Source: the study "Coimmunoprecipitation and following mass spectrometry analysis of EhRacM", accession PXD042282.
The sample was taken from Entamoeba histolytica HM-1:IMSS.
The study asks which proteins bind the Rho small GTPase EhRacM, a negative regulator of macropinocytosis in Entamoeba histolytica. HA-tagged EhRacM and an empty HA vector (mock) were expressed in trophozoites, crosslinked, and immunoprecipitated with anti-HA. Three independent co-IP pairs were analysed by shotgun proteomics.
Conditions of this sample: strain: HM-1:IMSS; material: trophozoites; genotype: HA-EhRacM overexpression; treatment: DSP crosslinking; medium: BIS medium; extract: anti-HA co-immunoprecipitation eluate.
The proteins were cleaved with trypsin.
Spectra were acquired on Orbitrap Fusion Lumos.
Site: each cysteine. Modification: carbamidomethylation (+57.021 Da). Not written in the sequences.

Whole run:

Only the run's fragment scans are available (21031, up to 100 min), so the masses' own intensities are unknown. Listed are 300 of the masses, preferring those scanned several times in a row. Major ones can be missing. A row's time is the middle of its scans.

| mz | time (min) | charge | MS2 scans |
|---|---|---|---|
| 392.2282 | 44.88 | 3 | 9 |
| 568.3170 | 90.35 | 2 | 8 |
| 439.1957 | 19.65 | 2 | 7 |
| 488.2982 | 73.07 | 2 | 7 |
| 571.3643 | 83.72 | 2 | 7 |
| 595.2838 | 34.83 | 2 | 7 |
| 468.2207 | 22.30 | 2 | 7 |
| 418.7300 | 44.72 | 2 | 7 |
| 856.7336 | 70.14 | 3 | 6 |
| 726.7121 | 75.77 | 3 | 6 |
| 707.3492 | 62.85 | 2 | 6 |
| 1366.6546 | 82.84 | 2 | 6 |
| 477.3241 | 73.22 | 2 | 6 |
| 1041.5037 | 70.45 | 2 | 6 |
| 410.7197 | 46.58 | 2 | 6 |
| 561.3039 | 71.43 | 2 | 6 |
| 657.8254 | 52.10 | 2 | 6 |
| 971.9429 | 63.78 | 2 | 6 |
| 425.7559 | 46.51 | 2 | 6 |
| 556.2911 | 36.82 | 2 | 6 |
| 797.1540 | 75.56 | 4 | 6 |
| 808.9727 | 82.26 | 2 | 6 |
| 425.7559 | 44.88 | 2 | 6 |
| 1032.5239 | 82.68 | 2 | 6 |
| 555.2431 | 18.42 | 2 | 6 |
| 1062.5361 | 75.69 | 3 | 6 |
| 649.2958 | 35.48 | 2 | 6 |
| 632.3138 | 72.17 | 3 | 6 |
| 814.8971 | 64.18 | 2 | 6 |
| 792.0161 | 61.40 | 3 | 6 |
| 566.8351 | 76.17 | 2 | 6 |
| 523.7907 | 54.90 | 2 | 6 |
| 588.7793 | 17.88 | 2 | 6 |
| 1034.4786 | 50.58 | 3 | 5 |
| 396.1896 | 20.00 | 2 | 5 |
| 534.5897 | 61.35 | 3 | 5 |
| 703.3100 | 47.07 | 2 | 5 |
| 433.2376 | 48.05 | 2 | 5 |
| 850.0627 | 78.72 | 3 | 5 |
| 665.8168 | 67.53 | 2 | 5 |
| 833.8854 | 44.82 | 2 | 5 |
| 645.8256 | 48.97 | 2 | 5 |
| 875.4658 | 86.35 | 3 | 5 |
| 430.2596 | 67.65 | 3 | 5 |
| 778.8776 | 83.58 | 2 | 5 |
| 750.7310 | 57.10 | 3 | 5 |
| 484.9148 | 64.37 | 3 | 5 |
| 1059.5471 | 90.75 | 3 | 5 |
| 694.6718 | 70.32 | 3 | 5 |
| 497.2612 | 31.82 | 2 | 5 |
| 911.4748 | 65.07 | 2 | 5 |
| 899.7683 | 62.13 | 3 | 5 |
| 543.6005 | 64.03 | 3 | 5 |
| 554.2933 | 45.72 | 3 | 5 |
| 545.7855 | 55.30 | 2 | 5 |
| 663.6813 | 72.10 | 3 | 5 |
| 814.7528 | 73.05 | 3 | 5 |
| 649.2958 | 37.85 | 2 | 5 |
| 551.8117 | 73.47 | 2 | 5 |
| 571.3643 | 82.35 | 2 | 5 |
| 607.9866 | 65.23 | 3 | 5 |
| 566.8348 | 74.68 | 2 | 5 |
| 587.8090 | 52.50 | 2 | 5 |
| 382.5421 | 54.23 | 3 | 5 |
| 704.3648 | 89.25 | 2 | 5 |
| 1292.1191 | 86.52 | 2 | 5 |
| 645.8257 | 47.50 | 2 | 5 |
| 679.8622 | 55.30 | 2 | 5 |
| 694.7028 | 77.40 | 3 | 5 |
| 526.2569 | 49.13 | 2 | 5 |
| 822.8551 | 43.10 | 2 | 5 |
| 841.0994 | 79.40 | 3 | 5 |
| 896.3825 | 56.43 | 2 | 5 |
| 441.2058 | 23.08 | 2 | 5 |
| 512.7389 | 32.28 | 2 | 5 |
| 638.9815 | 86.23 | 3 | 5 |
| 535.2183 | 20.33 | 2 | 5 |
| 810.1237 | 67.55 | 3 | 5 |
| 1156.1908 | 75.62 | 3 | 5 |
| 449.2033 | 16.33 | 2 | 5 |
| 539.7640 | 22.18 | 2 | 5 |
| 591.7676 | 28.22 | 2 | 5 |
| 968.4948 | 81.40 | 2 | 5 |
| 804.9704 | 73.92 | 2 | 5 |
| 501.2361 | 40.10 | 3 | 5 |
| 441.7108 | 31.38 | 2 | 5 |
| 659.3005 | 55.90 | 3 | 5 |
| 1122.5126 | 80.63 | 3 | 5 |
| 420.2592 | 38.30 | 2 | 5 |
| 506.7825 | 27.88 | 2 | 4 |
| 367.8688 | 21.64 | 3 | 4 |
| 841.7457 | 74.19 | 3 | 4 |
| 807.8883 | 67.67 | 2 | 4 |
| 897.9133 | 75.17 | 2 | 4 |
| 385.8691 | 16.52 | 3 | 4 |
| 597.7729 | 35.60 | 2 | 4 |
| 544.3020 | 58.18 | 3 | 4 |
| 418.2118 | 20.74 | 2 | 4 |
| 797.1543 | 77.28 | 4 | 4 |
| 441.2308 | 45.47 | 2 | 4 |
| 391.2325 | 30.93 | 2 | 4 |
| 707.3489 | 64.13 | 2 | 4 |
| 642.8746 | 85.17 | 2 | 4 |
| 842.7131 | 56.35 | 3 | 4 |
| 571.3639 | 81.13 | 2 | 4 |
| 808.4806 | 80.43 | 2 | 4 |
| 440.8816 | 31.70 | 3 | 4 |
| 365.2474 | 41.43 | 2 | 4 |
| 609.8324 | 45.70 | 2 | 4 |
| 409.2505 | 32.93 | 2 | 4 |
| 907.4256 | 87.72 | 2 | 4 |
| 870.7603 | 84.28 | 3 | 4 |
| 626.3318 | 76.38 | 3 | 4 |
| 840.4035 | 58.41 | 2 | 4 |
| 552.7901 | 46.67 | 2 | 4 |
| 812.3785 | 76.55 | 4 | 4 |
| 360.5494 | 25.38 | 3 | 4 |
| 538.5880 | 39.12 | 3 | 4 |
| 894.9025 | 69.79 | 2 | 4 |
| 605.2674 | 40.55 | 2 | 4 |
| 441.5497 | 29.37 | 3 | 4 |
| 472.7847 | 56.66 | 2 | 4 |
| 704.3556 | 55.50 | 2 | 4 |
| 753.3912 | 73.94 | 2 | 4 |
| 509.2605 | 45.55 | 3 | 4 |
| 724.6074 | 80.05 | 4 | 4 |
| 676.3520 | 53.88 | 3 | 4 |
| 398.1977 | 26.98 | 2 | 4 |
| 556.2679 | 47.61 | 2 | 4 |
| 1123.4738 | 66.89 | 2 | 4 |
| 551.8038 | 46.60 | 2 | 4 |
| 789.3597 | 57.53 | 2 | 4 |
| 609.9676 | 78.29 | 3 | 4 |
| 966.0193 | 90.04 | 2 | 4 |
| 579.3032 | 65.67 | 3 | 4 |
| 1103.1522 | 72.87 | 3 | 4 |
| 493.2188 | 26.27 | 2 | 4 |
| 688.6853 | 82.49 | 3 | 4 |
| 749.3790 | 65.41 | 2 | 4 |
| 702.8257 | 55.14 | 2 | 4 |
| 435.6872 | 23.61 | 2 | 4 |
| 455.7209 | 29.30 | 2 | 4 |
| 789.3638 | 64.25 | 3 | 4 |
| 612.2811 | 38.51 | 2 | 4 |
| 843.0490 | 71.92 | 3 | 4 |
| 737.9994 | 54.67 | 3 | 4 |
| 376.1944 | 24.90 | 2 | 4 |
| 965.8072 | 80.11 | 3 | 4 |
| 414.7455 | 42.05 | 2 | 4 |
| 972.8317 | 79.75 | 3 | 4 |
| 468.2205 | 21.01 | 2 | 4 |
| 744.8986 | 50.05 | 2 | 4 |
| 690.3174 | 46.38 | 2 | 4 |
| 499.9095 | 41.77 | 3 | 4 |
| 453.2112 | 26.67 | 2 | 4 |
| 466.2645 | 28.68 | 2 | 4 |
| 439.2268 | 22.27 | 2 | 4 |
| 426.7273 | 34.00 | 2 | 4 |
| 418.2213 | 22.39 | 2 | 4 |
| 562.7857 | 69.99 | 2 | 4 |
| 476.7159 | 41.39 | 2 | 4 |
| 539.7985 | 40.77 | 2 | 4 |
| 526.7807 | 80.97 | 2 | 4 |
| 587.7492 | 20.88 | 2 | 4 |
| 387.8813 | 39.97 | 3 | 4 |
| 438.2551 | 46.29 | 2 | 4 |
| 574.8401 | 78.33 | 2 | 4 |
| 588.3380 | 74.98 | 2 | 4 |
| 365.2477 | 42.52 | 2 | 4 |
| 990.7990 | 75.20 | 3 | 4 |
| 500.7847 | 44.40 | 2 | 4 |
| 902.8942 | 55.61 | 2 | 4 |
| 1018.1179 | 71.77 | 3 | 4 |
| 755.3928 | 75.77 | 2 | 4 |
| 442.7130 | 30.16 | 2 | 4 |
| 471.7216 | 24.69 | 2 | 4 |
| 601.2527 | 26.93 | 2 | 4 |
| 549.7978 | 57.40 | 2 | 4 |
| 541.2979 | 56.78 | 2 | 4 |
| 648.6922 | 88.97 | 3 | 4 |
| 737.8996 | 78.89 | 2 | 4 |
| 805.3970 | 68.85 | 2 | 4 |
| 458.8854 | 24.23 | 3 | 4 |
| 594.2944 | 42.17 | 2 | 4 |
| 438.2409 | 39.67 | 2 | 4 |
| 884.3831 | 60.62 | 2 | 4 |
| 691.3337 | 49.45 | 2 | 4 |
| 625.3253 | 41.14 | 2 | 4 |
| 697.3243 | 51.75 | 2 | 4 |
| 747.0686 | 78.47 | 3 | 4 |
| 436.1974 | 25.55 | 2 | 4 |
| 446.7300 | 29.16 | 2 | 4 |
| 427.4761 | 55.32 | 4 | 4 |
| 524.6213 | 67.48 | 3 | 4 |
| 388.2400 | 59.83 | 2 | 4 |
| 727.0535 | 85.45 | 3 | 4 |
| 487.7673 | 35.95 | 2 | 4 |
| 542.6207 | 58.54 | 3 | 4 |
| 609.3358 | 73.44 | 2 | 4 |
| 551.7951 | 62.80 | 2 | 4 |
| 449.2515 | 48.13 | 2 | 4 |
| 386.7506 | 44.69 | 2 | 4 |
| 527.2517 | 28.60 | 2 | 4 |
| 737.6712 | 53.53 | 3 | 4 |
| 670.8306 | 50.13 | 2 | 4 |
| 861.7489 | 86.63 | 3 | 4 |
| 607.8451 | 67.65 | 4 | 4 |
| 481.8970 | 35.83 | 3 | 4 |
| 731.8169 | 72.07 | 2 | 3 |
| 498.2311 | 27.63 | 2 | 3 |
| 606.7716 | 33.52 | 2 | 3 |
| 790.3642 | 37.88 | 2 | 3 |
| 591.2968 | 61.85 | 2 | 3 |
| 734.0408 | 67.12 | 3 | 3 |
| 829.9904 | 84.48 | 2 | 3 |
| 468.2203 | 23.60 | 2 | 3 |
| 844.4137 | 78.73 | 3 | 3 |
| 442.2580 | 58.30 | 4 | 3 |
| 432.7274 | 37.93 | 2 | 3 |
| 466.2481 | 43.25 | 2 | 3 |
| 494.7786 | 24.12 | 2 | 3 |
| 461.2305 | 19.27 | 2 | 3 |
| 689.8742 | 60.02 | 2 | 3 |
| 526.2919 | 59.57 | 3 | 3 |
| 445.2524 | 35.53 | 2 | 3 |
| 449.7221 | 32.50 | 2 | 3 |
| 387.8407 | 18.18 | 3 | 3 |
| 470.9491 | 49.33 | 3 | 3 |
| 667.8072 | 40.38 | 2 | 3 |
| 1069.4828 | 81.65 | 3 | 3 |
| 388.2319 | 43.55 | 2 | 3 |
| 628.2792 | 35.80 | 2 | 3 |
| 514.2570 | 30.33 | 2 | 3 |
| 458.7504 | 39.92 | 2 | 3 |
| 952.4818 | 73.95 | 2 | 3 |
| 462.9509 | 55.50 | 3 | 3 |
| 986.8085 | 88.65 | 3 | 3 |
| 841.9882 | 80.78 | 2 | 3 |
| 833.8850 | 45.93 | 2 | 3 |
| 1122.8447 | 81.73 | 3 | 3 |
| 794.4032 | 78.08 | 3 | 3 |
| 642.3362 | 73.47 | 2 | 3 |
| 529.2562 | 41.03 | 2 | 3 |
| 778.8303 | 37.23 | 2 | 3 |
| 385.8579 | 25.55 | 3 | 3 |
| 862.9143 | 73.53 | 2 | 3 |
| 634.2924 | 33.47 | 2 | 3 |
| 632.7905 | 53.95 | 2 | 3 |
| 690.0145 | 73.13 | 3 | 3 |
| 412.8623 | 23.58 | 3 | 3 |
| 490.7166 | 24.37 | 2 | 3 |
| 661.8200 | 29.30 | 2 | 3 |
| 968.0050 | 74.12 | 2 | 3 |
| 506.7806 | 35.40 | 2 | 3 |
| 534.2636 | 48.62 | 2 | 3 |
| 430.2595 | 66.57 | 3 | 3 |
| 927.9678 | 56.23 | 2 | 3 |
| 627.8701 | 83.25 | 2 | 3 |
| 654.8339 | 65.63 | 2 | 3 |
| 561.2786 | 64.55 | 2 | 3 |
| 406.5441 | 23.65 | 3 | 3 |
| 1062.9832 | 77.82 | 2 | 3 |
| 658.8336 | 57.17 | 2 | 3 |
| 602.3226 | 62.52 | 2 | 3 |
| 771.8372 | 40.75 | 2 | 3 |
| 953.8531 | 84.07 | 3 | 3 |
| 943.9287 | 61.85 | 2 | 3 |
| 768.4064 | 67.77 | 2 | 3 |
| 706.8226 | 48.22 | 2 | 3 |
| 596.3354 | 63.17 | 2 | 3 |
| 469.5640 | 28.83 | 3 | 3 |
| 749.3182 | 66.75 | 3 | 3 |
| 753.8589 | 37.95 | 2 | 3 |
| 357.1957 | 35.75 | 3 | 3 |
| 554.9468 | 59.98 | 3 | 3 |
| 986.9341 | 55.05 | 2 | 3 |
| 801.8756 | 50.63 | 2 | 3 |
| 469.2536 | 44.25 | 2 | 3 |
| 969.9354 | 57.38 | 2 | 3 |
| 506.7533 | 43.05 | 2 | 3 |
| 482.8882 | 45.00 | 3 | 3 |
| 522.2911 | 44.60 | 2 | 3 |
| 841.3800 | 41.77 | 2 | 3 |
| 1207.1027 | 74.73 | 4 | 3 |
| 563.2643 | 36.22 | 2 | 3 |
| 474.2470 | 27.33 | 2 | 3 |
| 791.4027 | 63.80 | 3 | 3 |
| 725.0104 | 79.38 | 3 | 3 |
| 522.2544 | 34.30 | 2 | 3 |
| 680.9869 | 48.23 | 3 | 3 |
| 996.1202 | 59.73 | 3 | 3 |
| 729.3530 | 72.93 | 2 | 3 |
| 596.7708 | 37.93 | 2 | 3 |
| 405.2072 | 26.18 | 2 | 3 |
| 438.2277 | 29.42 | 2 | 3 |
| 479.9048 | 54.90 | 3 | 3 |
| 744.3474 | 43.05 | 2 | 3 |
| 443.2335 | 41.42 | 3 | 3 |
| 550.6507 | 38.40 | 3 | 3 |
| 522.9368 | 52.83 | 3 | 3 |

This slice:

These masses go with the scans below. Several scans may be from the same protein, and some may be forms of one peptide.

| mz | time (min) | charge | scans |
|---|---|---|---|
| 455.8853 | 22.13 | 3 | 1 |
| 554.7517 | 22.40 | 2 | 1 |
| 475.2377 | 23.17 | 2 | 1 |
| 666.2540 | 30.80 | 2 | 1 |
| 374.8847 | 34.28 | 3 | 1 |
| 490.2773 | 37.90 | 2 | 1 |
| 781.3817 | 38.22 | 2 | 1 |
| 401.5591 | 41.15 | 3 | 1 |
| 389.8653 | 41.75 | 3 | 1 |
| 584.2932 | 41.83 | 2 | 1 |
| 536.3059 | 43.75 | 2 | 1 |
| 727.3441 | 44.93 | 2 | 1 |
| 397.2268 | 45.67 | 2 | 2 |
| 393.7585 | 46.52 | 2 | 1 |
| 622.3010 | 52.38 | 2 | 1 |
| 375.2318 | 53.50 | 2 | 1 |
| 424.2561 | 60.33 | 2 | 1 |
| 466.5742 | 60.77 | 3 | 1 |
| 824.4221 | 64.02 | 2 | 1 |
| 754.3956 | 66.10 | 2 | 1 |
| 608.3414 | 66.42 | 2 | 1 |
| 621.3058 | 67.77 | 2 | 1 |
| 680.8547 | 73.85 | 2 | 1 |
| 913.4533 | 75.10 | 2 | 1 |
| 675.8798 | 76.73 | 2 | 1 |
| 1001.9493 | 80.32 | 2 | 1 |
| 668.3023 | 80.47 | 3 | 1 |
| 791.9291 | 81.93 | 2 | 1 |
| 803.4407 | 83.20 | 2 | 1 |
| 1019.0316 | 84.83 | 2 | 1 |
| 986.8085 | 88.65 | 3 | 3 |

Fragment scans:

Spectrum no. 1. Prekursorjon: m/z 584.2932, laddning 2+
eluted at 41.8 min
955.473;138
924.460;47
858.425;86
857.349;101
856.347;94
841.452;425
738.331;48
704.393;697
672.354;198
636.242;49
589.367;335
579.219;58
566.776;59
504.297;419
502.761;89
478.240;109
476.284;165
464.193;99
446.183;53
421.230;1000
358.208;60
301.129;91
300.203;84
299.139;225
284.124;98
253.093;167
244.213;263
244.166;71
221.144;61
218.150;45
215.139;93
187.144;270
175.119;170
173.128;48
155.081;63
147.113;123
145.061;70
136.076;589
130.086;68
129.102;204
Peptide candidates:
#1 YYHDITLSR 0.99
From: Proteasome regulatory subunit, putative (EHI_136180, C4M298)
Assignments:
ion	m/z
y1	175.119
y4	476.284
y5	589.367
y6	704.393
y7	841.452
y7^2	421.230
y8^2	502.761
b3	464.193
b4	579.219
y3-NH3	358.208
b3-H2O	446.183
a2	299.139
int. IT-CO	187.144
int. IT	215.139
int. HD	253.093
int. YH	301.129
imm(Y)	136.076

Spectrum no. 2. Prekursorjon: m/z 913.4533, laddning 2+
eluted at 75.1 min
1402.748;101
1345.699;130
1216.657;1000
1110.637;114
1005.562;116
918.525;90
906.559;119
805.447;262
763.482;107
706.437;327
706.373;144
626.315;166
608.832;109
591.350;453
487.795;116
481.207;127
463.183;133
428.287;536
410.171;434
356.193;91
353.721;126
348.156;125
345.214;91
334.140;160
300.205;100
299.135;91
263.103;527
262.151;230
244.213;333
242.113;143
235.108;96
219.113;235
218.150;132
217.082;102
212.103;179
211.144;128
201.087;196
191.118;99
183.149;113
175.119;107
Peptide candidates:
#1 FDFAEPNSIVDYPIAK 0.99
From: RRM domain-containing protein (EHI_135760, C4M966)
Assignments:
ion	m/z
y2	218.150
y4	428.287
y5	591.350
y6	706.373
y7	805.447
y8	918.525
y9	1005.562
y11	1216.657
y11^2	608.832
y12	1345.699
b2	263.103
b3	410.171
b4	481.207
a2	235.108
int. PI-CO	183.149
int. FA-CO	191.118
int. AE	201.087
int. PI	211.144
int. PN	212.103
int. FA	219.113
int. PNS	299.135
int. DFA	334.140
int. FAE	348.156
int. DFAE	463.183
int. PNSIVD	626.315

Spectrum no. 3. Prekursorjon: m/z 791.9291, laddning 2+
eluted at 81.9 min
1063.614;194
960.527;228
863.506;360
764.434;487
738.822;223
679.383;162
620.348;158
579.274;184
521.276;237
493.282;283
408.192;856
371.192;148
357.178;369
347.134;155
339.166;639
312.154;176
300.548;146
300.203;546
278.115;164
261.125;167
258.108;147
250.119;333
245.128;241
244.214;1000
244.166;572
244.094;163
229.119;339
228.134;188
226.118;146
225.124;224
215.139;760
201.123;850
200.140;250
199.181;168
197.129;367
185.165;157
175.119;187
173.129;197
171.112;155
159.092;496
Peptide candidates:
#1 EINYSIVPFYIPK 0.90
From: Inositol polyphosphate 5-phosphatase, putative (EHI_160860, C4M2Q4)
Assignments:
ion	m/z
y2	244.166
y6	764.434
y7	863.506
y9	1063.614
b3	357.178
b2-H2O	225.124
b3-H2O	339.166
a2	215.139
int. PFY	408.192
int. PFYI	521.276

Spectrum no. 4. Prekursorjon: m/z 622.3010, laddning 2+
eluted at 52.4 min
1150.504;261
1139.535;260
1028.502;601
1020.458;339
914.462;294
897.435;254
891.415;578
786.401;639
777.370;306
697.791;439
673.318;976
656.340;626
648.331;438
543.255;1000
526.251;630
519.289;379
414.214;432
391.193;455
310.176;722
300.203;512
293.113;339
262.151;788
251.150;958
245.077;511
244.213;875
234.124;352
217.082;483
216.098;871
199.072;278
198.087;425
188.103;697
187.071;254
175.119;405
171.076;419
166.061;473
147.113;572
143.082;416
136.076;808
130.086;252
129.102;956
Peptide candidates:
#1 NTNQLFSEYK 0.99
From: Uncharacterized protein (EHI_069420, C4LWN0)
Assignments:
ion	m/z
y1	147.113
y2	310.176
y4	526.251
y5	673.318
y6	786.401
y7	914.462
y8	1028.502
b2	216.098
y1-H2O	129.102
y1-NH3	130.086
y7-NH3	897.435
b2-H2O	198.087
b2-NH3	199.072
a2	188.103
imm(Y)	136.076
Likely co-fragmented peptide: IHYEIFNTADEEENEEKESR, 4+, precursor 621.28. Ions: y1 175.119, b2 251.150, y2 262.151, y3 391.193, b3 414.214, y4 519.289, b4 543.255, y5 648.331, b5 656.340, y6 777.370, y7 891.415, y8 1020.458

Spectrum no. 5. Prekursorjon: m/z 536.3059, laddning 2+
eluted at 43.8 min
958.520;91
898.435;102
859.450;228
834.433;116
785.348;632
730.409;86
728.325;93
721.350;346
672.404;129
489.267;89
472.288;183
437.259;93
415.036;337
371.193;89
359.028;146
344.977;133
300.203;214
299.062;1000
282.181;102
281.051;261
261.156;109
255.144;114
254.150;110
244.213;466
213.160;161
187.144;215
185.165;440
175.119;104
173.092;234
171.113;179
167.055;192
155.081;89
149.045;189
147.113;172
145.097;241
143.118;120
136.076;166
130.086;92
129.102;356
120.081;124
Peptide candidates:
#1 IVELQVENK 0.99
From: Uncharacterized protein (EHI_069420, C4LWN0)
Assignments:
ion	m/z
y1	147.113
y2	261.156
y4	489.267
y6	730.409
y7	859.450
y8	958.520
b2	213.160
y1-H2O	129.102
y1-NH3	130.086
a2	185.165

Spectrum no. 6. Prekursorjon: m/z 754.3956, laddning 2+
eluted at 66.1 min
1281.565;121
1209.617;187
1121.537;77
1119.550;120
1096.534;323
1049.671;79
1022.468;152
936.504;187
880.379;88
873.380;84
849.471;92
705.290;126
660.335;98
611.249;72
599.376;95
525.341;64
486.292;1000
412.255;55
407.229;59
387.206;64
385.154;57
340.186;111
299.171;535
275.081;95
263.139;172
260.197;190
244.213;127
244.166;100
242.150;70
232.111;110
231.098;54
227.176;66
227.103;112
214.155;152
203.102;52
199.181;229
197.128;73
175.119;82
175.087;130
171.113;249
Peptide candidates:
#1 AVQICSSYIPELK 0.99
From: Proteasome regulatory subunit, putative (EHI_136180, C4M298)
Assignments:
ion	m/z
y2	260.197
y4	486.292
y5	599.376
y7	849.471
y8	936.504
y9	1096.534
y10	1209.617
b2	171.113
b3	299.171
b4	412.255
b10	1119.550
y11-H2O^2	660.335
int. QI-CO	214.155
int. PE	227.103
int. QI	242.150
int. IPE	340.186

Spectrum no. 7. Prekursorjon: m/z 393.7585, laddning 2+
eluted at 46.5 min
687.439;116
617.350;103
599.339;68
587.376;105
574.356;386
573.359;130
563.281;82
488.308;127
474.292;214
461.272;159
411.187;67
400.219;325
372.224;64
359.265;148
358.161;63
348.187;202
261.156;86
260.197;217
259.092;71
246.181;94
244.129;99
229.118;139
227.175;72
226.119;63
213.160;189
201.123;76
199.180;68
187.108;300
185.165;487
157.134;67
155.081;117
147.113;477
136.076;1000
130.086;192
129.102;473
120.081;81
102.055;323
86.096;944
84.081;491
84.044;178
Peptide candidates:
#1 VLLLSNK 0.98
From: Proteasome regulatory subunit, putative (EHI_136180, C4M298)
Assignments:
ion	m/z
y1	147.113
y2	261.156
y3	348.187
y4	461.272
y5	574.356
y6	687.439
b2	213.160
y1-H2O	129.102
y1-NH3	130.086
y2-NH3	244.129
a2	185.165
imm(K-NH3)	84.081
imm(L/I)	86.096

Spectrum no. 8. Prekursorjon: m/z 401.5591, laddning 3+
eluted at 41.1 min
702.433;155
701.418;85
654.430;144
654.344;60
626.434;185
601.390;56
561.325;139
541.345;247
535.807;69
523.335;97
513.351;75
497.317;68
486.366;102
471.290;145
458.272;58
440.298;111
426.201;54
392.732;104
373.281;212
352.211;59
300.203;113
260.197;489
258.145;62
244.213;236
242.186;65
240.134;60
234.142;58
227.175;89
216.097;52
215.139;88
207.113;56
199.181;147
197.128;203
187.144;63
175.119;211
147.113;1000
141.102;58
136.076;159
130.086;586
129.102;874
Peptide candidates:
#1 NEEKTDLLLK 0.99
From: Proteasome regulatory subunit, putative (EHI_136180, C4M298)
Assignments:
ion	m/z
y1	147.113
y2	260.197
y3	373.281
y3^2	187.144
y4	486.366
y5	601.390
y6	702.433
y1-H2O	129.102
y1-NH3	130.086
y2-H2O	242.186
y8-H2O^2	471.290
y9-H2O^2	535.807
a2	216.097
int. LL-CO	199.181
int. LL	227.175
int. EK-H2O	240.134
int. EK	258.145

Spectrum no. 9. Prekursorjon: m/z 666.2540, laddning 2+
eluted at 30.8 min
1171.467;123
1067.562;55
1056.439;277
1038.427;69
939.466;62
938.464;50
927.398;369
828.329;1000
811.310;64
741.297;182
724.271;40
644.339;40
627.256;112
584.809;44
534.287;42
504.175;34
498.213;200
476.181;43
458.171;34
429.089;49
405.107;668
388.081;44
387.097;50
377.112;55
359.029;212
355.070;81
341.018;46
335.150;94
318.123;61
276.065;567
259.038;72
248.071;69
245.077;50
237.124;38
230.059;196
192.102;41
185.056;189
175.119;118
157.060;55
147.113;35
Peptide candidates:
#1 CDEVSNEYCR 0.99
From: Uncharacterized protein (EHI_077530, C4M8N5)
Assignments:
ion	m/z
y1	175.119
y2	335.150
y3	498.213
y4	627.256
y5	741.297
y6	828.329
y7	927.398
y8	1056.439
y9	1171.467
b2	276.065
b3	405.107
b4	504.175
y2-NH3	318.123
y5-NH3	724.271
y6-NH3	811.310
y8-H2O	1038.427
b3-H2O	387.097
a2	248.071
a3	377.112
a4	476.181
int. DE	245.077

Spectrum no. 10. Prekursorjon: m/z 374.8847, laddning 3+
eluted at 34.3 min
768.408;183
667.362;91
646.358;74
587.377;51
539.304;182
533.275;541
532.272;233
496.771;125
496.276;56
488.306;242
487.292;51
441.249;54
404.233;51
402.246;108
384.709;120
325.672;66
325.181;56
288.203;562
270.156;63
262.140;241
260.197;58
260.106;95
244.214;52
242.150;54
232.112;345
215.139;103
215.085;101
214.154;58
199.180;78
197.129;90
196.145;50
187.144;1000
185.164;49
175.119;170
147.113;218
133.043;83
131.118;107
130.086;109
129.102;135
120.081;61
Peptide candidates:
#1 LQITQHNIR 0.99
From: Proteasome regulatory subunit, putative (EHI_136180, C4M298)
Assignments:
ion	m/z
y1	175.119
y2	288.203
y3	402.246
y4	539.304
y4^2	270.156
y5	667.362
y6	768.408
y6^2	384.709
y7^2	441.249
b2	242.150
y5-NH3^2	325.672
y8-H2O^2	496.276
y8-NH3^2	496.771
a2	214.154

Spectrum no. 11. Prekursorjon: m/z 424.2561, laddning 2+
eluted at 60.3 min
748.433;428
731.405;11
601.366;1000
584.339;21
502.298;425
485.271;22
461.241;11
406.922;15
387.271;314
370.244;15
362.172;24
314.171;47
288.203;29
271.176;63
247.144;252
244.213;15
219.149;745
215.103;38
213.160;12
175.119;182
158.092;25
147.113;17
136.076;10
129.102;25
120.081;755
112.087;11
Peptide candidates:
#1 VFVDVLR 0.99
From: Proteasome regulatory subunit, putative (EHI_136180, C4M298)
Assignments:
ion	m/z
y1	175.119
y2	288.203
y3	387.271
y4	502.298
y5	601.366
y6	748.433
b2	247.144
b4	461.241
y1-NH3	158.092
y2-NH3	271.176
y3-NH3	370.244
y4-NH3	485.271
y5-NH3	584.339
y6-NH3	731.405
a2	219.149
int. VL	213.160
int. VD	215.103
int. VDV	314.171
int. FVD	362.172
imm(R-NH3)	112.087
imm(F)	120.081

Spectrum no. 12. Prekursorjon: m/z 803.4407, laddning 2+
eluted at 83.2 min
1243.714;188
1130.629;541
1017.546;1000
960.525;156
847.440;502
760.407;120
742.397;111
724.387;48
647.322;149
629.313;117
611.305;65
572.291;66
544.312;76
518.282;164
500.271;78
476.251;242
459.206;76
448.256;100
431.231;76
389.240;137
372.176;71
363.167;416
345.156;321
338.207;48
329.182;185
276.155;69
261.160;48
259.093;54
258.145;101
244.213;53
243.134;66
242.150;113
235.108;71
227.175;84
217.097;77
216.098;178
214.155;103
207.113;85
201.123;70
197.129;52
Peptide candidates:
#1 FSQLLGISLEELEK 0.99
From: Proteasome regulatory subunit, putative (EHI_136180, C4M298)
Assignments:
ion	m/z
y2	276.155
y3	389.240
y4	518.282
y5	647.322
y6	760.407
y7	847.440
y8	960.525
y9	1017.546
y10	1130.629
y11	1243.714
b2	235.108
b3	363.167
b4	476.251
y2-H2O	258.145
y4-H2O	500.271
y5-H2O	629.313
y6-H2O	742.397
b2-H2O	217.097
b3-H2O	345.156
a2	207.113
a4	448.256
int. IS	201.123
int. QL-CO	214.155
int. SQ	216.098
int. LL	227.175
int. QL	242.150
int. LE	243.134
int. EE	259.093
int. SQL	329.182
int. LEE	372.176
int. SLEE	459.206

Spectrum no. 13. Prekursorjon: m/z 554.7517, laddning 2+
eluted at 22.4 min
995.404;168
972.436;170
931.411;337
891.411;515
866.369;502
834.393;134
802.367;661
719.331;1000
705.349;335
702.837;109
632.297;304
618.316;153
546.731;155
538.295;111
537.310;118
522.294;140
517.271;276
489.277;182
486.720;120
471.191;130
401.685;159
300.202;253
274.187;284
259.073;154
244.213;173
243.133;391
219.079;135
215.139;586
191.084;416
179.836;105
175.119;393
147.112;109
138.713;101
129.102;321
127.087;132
Peptide candidates:
#1 IEM(ox)SDNEVR 0.99
From: Inositol polyphosphate 5-phosphatase, putative (EHI_160860, C4M2Q4)
Assignments:
ion	m/z
y1	175.119
y2	274.187
y4	517.271
y5	632.297
y6	719.331
y7	866.369
y8	995.404
b2	243.133
y7-CH4SO	802.367
y8-CH4SO	931.411
a2	215.139

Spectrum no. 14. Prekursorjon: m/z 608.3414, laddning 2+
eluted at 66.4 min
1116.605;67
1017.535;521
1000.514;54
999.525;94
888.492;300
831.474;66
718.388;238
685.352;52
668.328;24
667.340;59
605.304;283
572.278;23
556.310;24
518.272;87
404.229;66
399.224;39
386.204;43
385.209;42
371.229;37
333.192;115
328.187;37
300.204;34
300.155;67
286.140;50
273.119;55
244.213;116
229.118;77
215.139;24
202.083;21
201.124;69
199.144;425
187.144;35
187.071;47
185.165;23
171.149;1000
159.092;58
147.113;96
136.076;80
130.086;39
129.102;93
Peptide candidates:
#1 VVEGLLSNAWK 0.99
From: Proteasome regulatory subunit, putative (EHI_136180, C4M298)
Assignments:
ion	m/z
y1	147.113
y2	333.192
y3	404.229
y4	518.272
y5	605.304
y6	718.388
y7	831.474
y8	888.492
y9	1017.535
y10	1116.605
b2	199.144
b3	328.187
b4	385.209
y1-H2O	129.102
y1-NH3	130.086
y9-H2O	999.525
y9-NH3	1000.514
a2	171.149
int. EG	187.071
int. LS	201.124
int. SN	202.083
int. VE	229.118
int. SNA	273.119
int. VEG	286.140
int. EGL	300.155
int. GLLS	371.229
int. LSNA	386.204
int. VEGL	399.224
imm(W)	159.092

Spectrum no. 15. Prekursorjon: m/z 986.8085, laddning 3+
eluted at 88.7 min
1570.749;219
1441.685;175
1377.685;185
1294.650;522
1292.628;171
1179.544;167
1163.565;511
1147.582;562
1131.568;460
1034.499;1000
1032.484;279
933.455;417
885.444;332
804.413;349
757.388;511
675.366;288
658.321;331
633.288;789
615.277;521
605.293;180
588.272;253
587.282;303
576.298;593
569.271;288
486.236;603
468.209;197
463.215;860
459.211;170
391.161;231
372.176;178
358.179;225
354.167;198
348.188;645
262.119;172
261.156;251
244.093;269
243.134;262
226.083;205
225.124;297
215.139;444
Peptide candidates:
#1 ELENFPPYQTAVQM(ox)FLTEEVIDSNK 0.99
From: Proteasome regulatory subunit, putative (EHI_136180, C4M298)
Assignments:
ion	m/z
y2	261.156
y3	348.188
y4	463.215
y5	576.298
y6	675.366
y7	804.413
y8	933.455
y9	1034.499
y10	1147.582
y11	1294.650
y12	1441.685
y20^2	1163.565
b2	243.134
b3	372.176
b5	633.288
y12-CH4SO	1377.685
y20-CH4SO^2	1131.568
b2-H2O	225.124
b3-H2O	354.167
b4-H2O	468.209
b5-H2O	615.277
a2	215.139
a5	605.293
int. EN-H2O	226.083
int. EN	244.093
int. NF	262.119
int. PPY	358.179
int. ENF	391.161
int. TEEV	459.211
int. PPYQ	486.236
int. PPYQT	587.282
int. PPYQTA	658.321

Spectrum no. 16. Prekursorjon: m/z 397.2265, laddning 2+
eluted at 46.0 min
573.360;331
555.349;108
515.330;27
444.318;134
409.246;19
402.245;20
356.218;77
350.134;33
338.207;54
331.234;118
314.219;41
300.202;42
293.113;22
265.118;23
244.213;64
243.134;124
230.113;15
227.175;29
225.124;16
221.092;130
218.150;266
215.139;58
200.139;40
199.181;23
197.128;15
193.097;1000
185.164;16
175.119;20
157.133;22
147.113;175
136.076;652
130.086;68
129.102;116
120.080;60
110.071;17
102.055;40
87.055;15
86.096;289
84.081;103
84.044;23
Peptide candidates:
#1 GYELLAK 0.85
#2 something unlisted 0.15
From: Proteasome regulatory subunit, putative (EHI_136180, C4M298)
Assignments:
ion	m/z
y1	147.113
y2	218.150
y3	331.234
y4	444.318
y5	573.360
b2	221.092
b3	350.134
y1-H2O	129.102
y1-NH3	130.086
y2-H2O	200.139
y5-H2O	555.349
a2	193.097
int. LL-CO	199.181
int. EL-CO	215.139
int. EL-H2O	225.124
int. LL	227.175
int. EL	243.134
int. YE-CO	265.118
int. YE	293.113
int. ELL-H2O	338.207
int. ELL	356.218
imm(E-H2O)	84.044
imm(K-NH3)	84.081
imm(L/I)	86.096
imm(E)	102.055
imm(Y)	136.076

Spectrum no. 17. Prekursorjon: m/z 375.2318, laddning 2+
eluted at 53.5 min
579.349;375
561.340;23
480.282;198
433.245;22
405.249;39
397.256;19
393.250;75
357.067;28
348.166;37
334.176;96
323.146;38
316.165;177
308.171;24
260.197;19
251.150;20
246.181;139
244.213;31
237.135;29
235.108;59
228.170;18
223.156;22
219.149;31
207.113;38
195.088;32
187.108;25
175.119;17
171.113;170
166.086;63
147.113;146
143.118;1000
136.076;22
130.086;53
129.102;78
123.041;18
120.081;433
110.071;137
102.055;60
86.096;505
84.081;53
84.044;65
Peptide candidates:
#1 GIVSFVK 0.99
From: Proteasome regulatory subunit, putative (EHI_136180, C4M298)
Assignments:
ion	m/z
y1	147.113
y2	246.181
y3	393.250
y4	480.282
y5	579.349
b2	171.113
y1-H2O	129.102
y1-NH3	130.086
y2-H2O	228.170
y5-H2O	561.340
a2	143.118
int. VS	187.108
int. SF-CO	207.113
int. SF	235.108
int. VSF-H2O	316.165
int. VSF	334.176
int. VSFV	433.245
imm(K-NH3)	84.081
imm(L/I)	86.096
imm(F)	120.081

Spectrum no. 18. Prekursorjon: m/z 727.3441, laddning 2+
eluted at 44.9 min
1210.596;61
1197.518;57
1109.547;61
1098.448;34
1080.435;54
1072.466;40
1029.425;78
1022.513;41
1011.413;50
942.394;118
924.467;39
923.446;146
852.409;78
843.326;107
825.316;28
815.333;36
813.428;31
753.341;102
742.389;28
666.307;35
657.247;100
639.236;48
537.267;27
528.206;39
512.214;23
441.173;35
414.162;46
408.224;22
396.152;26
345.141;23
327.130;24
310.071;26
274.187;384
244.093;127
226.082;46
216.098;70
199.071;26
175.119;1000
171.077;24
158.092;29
Peptide candidates:
#1 NETSVAVSEENFK 0.99
From: Uncharacterized protein (EHI_077530, C4M8N5)
Assignments:
ion	m/z
y3	408.224
y4	537.267
y5	666.307
y6	753.341
y7	852.409
y8	923.446
y9	1022.513
y10	1109.547
y11	1210.596
b2	244.093
b3	345.141
b2-H2O	226.082
b3-H2O	327.130
b4-H2O	414.162
a2	216.098

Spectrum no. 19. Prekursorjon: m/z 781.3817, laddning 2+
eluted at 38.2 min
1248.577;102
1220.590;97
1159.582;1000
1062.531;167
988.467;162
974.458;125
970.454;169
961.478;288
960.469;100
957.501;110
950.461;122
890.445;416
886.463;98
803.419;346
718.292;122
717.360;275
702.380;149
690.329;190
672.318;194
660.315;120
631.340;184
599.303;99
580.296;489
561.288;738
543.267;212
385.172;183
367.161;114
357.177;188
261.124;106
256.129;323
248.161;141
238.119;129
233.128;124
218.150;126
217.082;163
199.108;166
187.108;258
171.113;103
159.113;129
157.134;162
Peptide candidates:
#1 VSSEPTASIEPTDTK 0.99
From: small monomeric GTPase (EHI_124610, C4LZJ5)
Assignments:
ion	m/z
y2	248.161
y5	561.288
y6	690.329
y7	803.419
y8	890.445
y9	961.478
y10	1062.531
y11	1159.582
y11^2	580.296
b2	187.108
b7	672.318
b3-H2O	256.129
b4-H2O	385.172
a2	159.113
int. PT-CO	171.113
int. PT	199.108
int. SE	217.082
int. PTAS	357.177
int. PTASIE	599.303

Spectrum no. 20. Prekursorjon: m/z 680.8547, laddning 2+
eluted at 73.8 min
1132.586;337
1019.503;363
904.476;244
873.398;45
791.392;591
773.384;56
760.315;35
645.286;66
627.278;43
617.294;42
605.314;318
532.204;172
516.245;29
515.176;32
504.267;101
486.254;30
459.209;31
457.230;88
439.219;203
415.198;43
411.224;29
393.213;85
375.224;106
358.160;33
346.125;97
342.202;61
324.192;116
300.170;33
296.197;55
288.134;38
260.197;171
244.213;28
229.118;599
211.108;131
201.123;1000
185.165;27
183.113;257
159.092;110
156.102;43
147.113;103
Peptide candidates:
#1 EVLDIWTEDIK 0.99
From: Proteasome regulatory subunit, putative (EHI_136180, C4M298)
Assignments:
ion	m/z
y1	147.113
y2	260.197
y3	375.224
y4	504.267
y5	605.314
y6	791.392
y7	904.476
y8	1019.503
y9	1132.586
b2	229.118
b3	342.202
b4	457.230
y4-H2O	486.254
y6-H2O	773.384
b2-H2O	211.108
b3-H2O	324.192
b4-H2O	439.219
a2	201.123
int. WT	288.134
int. IW	300.170
int. TED	346.125
int. EDI	358.160
int. DIW	415.198
int. TEDI	459.209
int. DIWT	516.245
int. WTED	532.204
imm(W)	159.092

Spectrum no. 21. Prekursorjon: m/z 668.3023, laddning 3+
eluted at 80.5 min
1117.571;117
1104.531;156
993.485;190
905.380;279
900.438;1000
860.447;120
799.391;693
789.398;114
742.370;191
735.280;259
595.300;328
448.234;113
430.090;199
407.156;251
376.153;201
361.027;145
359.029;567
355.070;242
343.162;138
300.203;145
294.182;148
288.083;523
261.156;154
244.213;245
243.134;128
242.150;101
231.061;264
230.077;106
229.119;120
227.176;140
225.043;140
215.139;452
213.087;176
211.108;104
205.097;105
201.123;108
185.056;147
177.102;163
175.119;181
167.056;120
Peptide candidates:
#1 EIPDYIGYFGLDEDDNK 0.90
From: Uncharacterized protein (EHI_077530, C4M8N5)
Assignments:
ion	m/z
y2	261.156
y6	735.280
y8	905.380
b2	243.134
a2	215.139

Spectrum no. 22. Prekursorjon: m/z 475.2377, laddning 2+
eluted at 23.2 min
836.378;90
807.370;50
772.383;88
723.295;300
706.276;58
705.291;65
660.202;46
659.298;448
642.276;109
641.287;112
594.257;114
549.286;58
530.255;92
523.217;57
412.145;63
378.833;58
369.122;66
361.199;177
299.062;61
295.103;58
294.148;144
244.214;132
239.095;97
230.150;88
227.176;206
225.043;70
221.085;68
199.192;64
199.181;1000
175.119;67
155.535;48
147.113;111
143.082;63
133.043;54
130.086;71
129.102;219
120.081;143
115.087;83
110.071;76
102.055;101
Peptide candidates:
#1 LIEANDM(ox)K 0.99
From: Uncharacterized protein (EHI_069420, C4LWN0)
Assignments:
ion	m/z
y1	147.113
y2	294.148
y4	523.217
y5	594.257
y6	723.295
y7	836.378
b2	227.176
y1-H2O	129.102
y1-NH3	130.086
y2-CH4SO	230.150
y5-CH4SO	530.255
y6-CH4SO	659.298
y6-H2O	705.291
y6-NH3	706.276
y7-CH4SO	772.383
a2	199.181
imm(E)	102.055

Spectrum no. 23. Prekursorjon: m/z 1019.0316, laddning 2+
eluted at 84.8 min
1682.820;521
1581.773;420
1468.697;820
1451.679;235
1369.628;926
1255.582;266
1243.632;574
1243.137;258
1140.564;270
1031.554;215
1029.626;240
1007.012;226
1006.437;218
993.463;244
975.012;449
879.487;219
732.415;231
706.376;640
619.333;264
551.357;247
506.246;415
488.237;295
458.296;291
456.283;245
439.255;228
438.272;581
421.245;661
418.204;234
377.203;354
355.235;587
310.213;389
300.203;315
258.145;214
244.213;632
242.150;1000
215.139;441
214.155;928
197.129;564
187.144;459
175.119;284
Peptide candidates:
#1 QLLTLVNDTCFLIETEK 0.99
From: Proteasome regulatory subunit, putative (EHI_136180, C4M298)
Assignments:
ion	m/z
y3	377.203
y4	506.246
y5	619.333
y6	732.415
y7	879.487
y9	1140.564
y10	1255.582
y11	1369.628
y12	1468.697
y13	1581.773
y14	1682.820
b2	242.150
b3	355.235
b4	456.283
y2-H2O	258.145
y4-H2O	488.237
y12-NH3	1451.679
b4-H2O	438.272
b4-NH3	439.255
b5-H2O	551.357
a2	214.155
int. LT-CO	187.144
int. LT-H2O	197.129
int. LT	215.139

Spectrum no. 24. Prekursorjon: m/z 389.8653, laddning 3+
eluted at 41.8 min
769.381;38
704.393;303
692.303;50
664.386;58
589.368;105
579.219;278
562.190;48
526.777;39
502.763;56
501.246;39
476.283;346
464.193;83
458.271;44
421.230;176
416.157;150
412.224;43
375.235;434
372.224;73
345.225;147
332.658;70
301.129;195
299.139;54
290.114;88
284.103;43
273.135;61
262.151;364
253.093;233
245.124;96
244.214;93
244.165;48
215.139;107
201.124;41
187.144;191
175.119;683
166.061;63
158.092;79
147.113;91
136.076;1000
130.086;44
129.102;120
The same neutral mass as scan 1, at another charge and at about the same time. Recurring here: that scan's b3, b4, y1, y4, y5, y6, y7^2 and y8^2.
Peptide candidates:
#1 YYHDITLSR 0.99
From: Proteasome regulatory subunit, putative (EHI_136180, C4M298)
Assignments:
ion	m/z
y1	175.119
y2	262.151
y3	375.235
y4	476.283
y5	589.368
y6	704.393
y7^2	421.230
y8^2	502.763
b3	464.193
b4	579.219
b4^2	290.114
b5	692.303
y1-NH3	158.092
y2-NH3	245.124
y4-H2O	458.271
y7-H2O^2	412.224
a2	299.139
int. IT-CO	187.144
int. LS	201.124
int. IT	215.139
int. HD	253.093
int. YH-CO	273.135
int. YH	301.129
int. YHD	416.157
imm(Y)	136.076

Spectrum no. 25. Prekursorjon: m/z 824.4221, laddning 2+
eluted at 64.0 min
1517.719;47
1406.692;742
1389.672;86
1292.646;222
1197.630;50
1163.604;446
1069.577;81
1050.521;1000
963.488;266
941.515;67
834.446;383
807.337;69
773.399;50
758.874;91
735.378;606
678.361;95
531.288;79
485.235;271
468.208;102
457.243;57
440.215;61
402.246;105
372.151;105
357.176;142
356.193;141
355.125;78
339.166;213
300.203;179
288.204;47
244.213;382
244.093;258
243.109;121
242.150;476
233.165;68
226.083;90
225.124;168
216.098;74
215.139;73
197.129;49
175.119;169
Peptide candidates:
#1 IQNEISEVGFENIR 0.99
From: Inositol polyphosphate 5-phosphatase, putative (EHI_160860, C4M2Q4)
Assignments:
ion	m/z
y1	175.119
y2	288.204
y3	402.246
y4	531.288
y5	678.361
y6	735.378
y7	834.446
y8	963.488
y9	1050.521
y10	1163.604
y11	1292.646
y12	1406.692
b2	242.150
b3	356.193
b4	485.235
y12-NH3	1389.672
y13-NH3	1517.719
y13-H2O^2	758.874
b2-NH3	225.124
b3-NH3	339.166
b4-NH3	468.208
a4	457.243
int. NE-CO	216.098
int. NE-H2O	226.083
int. QN	243.109
int. NE	244.093
int. NEI	357.176
int. QNE	372.151

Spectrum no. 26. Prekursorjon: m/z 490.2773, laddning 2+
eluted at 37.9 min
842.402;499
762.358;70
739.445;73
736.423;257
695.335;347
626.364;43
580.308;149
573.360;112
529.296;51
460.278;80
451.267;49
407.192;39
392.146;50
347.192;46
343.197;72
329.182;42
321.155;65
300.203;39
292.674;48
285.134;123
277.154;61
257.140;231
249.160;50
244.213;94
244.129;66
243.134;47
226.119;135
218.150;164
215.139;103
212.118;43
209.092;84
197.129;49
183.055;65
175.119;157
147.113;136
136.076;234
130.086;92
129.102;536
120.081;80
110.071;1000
Peptide candidates:
#1 DKYLLEAK 0.90
Assignments:
ion	m/z
y1	147.113
y2	218.150
y3	347.192
y4	460.278
y5	573.360
y6	736.423
b2	244.129
b3	407.192
y1-H2O	129.102
y1-NH3	130.086
y3-H2O	329.182
b2-H2O	226.119
imm(Y)	136.076
Likely co-fragmented peptide: HFDEIYR, 2+, precursor 490.24. Ions: y1 175.119, b2 285.134, y3 451.267, y4 580.308, y5 695.335, y6 842.402

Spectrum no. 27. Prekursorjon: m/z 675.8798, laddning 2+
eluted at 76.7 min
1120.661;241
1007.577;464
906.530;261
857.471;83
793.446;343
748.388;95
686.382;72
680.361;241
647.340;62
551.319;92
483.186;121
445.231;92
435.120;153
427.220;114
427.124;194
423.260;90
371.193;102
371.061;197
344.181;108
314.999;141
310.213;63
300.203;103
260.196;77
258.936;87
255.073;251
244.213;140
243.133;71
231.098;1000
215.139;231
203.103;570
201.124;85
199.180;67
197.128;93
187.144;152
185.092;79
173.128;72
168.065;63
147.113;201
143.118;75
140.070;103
Peptide candidates:
#1 TEITLIEQYIK 0.99
From: WD domain containing protein (EHI_156410, C4M4E0)
Assignments:
ion	m/z
y1	147.113
y2	260.196
y3	423.260
y4	551.319
y5	680.361
y6	793.446
y7	906.530
y8	1007.577
y9	1120.661
b2	231.098
b3	344.181
b4	445.231
b4-H2O	427.220
a2	203.103
int. IT-CO	187.144
int. IT-H2O	197.128
int. IT	215.139
int. EI	243.133
int. IEQ	371.193

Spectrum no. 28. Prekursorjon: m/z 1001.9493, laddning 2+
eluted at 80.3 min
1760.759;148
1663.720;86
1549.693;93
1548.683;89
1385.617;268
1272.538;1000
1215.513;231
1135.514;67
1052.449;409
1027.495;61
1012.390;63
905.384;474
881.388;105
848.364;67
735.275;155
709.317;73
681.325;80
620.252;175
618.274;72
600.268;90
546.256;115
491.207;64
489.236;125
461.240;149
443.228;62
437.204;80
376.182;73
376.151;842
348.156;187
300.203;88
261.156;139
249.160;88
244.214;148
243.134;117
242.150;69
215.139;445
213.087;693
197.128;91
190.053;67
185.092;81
Same neutral mass as scan 21, in a different charge state and at about the same time. Shared peaks include scan 21's b2, y2, y6 and y8.
Peptide candidates:
#1 EIPDYIGYFGLDEDDNK 0.99
From: Uncharacterized protein (EHI_077530, C4M8N5)
Assignments:
ion	m/z
y2	261.156
y3	376.182
y4	491.207
y5	620.252
y6	735.275
y7	848.364
y8	905.384
y9	1052.449
y10	1215.513
y11	1272.538
y12	1385.617
y13	1548.683
y14	1663.720
y15	1760.759
b2	243.134
b5	618.274
b4-H2O	437.204
b5-H2O	600.268
a2	215.139
int. PD-CO	185.092
int. PD	213.087
int. PDY	376.151
int. IPDY	489.236
int. PDYIG	546.256
int. PDYIGY	709.317
y13 13C	1549.693

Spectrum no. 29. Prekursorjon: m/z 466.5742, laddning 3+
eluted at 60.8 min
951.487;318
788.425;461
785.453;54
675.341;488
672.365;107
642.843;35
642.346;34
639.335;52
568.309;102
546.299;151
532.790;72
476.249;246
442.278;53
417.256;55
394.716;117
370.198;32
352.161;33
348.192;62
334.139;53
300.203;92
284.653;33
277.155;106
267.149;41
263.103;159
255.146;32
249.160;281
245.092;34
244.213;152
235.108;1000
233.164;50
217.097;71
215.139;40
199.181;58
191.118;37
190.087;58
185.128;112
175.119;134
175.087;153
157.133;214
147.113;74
Peptide candidates:
#1 DFALYLEENKR 0.99
From: Proteasome regulatory subunit, putative (EHI_136180, C4M298)
Assignments:
ion	m/z
y1	175.119
y3	417.256
y4	546.299
y5	675.341
y6	788.425
y6^2	394.716
y7	951.487
y7^2	476.249
y8^2	532.790
y9^2	568.309
b2	263.103
b3	334.139
b2-H2O	245.092
a2	235.108
int. AL-CO	157.133
int. AL	185.128
int. LY-CO	249.160
int. LY	277.155
int. ALY	348.192

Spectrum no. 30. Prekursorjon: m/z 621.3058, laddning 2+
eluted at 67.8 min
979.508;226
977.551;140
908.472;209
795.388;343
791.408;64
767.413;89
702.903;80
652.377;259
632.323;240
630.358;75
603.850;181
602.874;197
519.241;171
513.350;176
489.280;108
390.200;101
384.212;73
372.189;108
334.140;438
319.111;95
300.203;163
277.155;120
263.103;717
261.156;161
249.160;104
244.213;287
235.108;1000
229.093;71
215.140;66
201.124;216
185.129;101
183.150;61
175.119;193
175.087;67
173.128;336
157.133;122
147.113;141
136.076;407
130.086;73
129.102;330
Relative to scan 29, this peptide measures about 156.10 Da lighter. The peaks in common include that scan's b2 and b3. Shifted by that mass: scan 29's y3 to 261.156 (y2 here), y4 to 390.200 (y3 here), y5 to 519.241 (y4 here), y6 to 632.323 (y5 here), y7 to 795.388 (y6 here).
Peptide candidates:
#1 DFALYLEENK 0.99
From: Proteasome regulatory subunit, putative (EHI_136180, C4M298)
Assignments:
ion	m/z
y1	147.113
y2	261.156
y3	390.200
y4	519.241
y5	632.323
y6	795.388
y7	908.472
y8	979.508
b2	263.103
b3	334.140
y1-H2O	129.102
y1-NH3	130.086
y3-H2O	372.189
a2	235.108
int. AL-CO	157.133
int. AL	185.129
int. LY-CO	249.160
int. LY	277.155
imm(Y)	136.076

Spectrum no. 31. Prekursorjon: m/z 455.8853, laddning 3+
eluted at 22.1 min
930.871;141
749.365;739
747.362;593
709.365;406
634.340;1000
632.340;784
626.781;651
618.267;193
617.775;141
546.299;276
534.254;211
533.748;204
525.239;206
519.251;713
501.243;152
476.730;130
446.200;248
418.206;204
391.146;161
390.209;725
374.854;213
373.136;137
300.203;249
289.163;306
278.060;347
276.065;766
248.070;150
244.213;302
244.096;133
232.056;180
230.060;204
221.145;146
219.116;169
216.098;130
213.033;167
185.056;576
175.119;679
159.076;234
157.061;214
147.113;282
Peptide candidates:
#1 IGENNEYKENR 0.99
From: Inositol polyphosphate 5-phosphatase, putative (EHI_160860, C4M2Q4)
Assignments:
ion	m/z
y1	175.119
y2	289.163
y3	418.206
y4	546.299
y5	709.365
y7^2	476.730
y8^2	533.748
y10^2	626.781
y8-NH3^2	525.239
y10-H2O^2	617.775
y10-NH3^2	618.267
y8^2 13C	534.254

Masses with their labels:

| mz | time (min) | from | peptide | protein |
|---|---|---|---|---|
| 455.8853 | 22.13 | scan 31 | IGENNEYKENR | Inositol polyphosphate 5-phosphatase, putative (C4M2Q4) |
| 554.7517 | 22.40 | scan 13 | IEM(ox)SDNEVR | Inositol polyphosphate 5-phosphatase, putative (C4M2Q4) |
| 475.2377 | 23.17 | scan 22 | LIEANDM(ox)K | Uncharacterized protein (C4LWN0) |
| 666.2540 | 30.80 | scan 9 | CDEVSNEYCR | Uncharacterized protein (C4M8N5) |
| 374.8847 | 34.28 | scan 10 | LQITQHNIR | Proteasome regulatory subunit, putative (C4M298) |
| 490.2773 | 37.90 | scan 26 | DKYLLEAK | - |
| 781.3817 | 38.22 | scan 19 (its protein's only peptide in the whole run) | VSSEPTASIEPTDTK | small monomeric GTPase (C4LZJ5) (rests on one peptide) |
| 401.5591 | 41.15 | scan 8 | NEEKTDLLLK | Proteasome regulatory subunit, putative (C4M298) |
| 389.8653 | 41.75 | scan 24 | YYHDITLSR | Proteasome regulatory subunit, putative (C4M298) |
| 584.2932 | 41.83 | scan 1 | YYHDITLSR | Proteasome regulatory subunit, putative (C4M298) |
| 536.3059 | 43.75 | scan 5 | IVELQVENK | Uncharacterized protein (C4LWN0) |
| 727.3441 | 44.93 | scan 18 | NETSVAVSEENFK | Uncharacterized protein (C4M8N5) |
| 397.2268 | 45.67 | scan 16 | GYELLAK | Proteasome regulatory subunit, putative (C4M298) |
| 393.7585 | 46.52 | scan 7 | VLLLSNK | Proteasome regulatory subunit, putative (C4M298) |
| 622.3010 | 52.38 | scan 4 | NTNQLFSEYK | Uncharacterized protein (C4LWN0) |
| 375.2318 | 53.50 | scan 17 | GIVSFVK | Proteasome regulatory subunit, putative (C4M298) |
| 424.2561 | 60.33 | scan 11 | VFVDVLR | Proteasome regulatory subunit, putative (C4M298) |
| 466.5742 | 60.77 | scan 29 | DFALYLEENKR | Proteasome regulatory subunit, putative (C4M298) |
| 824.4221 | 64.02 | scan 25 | IQNEISEVGFENIR | Inositol polyphosphate 5-phosphatase, putative (C4M2Q4) |
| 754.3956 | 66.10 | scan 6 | AVQICSSYIPELK | Proteasome regulatory subunit, putative (C4M298) |
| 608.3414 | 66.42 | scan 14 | VVEGLLSNAWK | Proteasome regulatory subunit, putative (C4M298) |
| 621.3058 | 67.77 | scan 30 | DFALYLEENK | Proteasome regulatory subunit, putative (C4M298) |
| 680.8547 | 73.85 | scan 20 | EVLDIWTEDIK | Proteasome regulatory subunit, putative (C4M298) |
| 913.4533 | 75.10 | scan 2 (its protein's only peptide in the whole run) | FDFAEPNSIVDYPIAK | RRM domain-containing protein (C4M966) (rests on one peptide) |
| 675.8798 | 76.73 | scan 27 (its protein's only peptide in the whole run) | TEITLIEQYIK | WD domain containing protein (C4M4E0) (rests on one peptide) |
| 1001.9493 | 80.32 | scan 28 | EIPDYIGYFGLDEDDNK | Uncharacterized protein (C4M8N5) |
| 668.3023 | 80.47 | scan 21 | EIPDYIGYFGLDEDDNK | Uncharacterized protein (C4M8N5) |
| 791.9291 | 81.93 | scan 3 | EINYSIVPFYIPK | Inositol polyphosphate 5-phosphatase, putative (C4M2Q4) |
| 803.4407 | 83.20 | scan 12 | FSQLLGISLEELEK | Proteasome regulatory subunit, putative (C4M298) |
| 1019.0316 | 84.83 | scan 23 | QLLTLVNDTCFLIETEK | Proteasome regulatory subunit, putative (C4M298) |
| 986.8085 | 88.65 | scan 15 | ELENFPPYQTAVQM(ox)FLTEEVIDSNK | Proteasome regulatory subunit, putative (C4M298) |

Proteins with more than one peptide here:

- Scans 1, 6, 7, 8, 10, 11, 12, 14, 15, 16, 17, 20, 23, 24, 29 and 30: 15 peptides of Proteasome regulatory subunit, putative (EHI_136180, C4M298). These scans cover residues 37-57, 85-97, 103-109, 119-125, 131-141, 185-191, 295-319, 349-357, 362-384, 404-410 and 416-443 of its 448 residues.
- Scans 3, 13, 25 and 31: 4 peptides of Inositol polyphosphate 5-phosphatase, putative (EHI_160860, C4M2Q4). These scans cover residues 427-440, 525-533, 578-588 and 801-813 of its 970 residues.
- Scans 4, 5 and 22: 3 peptides of Uncharacterized protein (EHI_069420, C4LWN0). These scans cover residues 44-52, 141-148 and 202-211 of its 261 residues.
- Scans 9, 18, 21 and 28: 3 peptides of Uncharacterized protein (EHI_077530, C4M8N5). These scans cover residues 62-74, 88-104 and 123-132 of its 206 residues.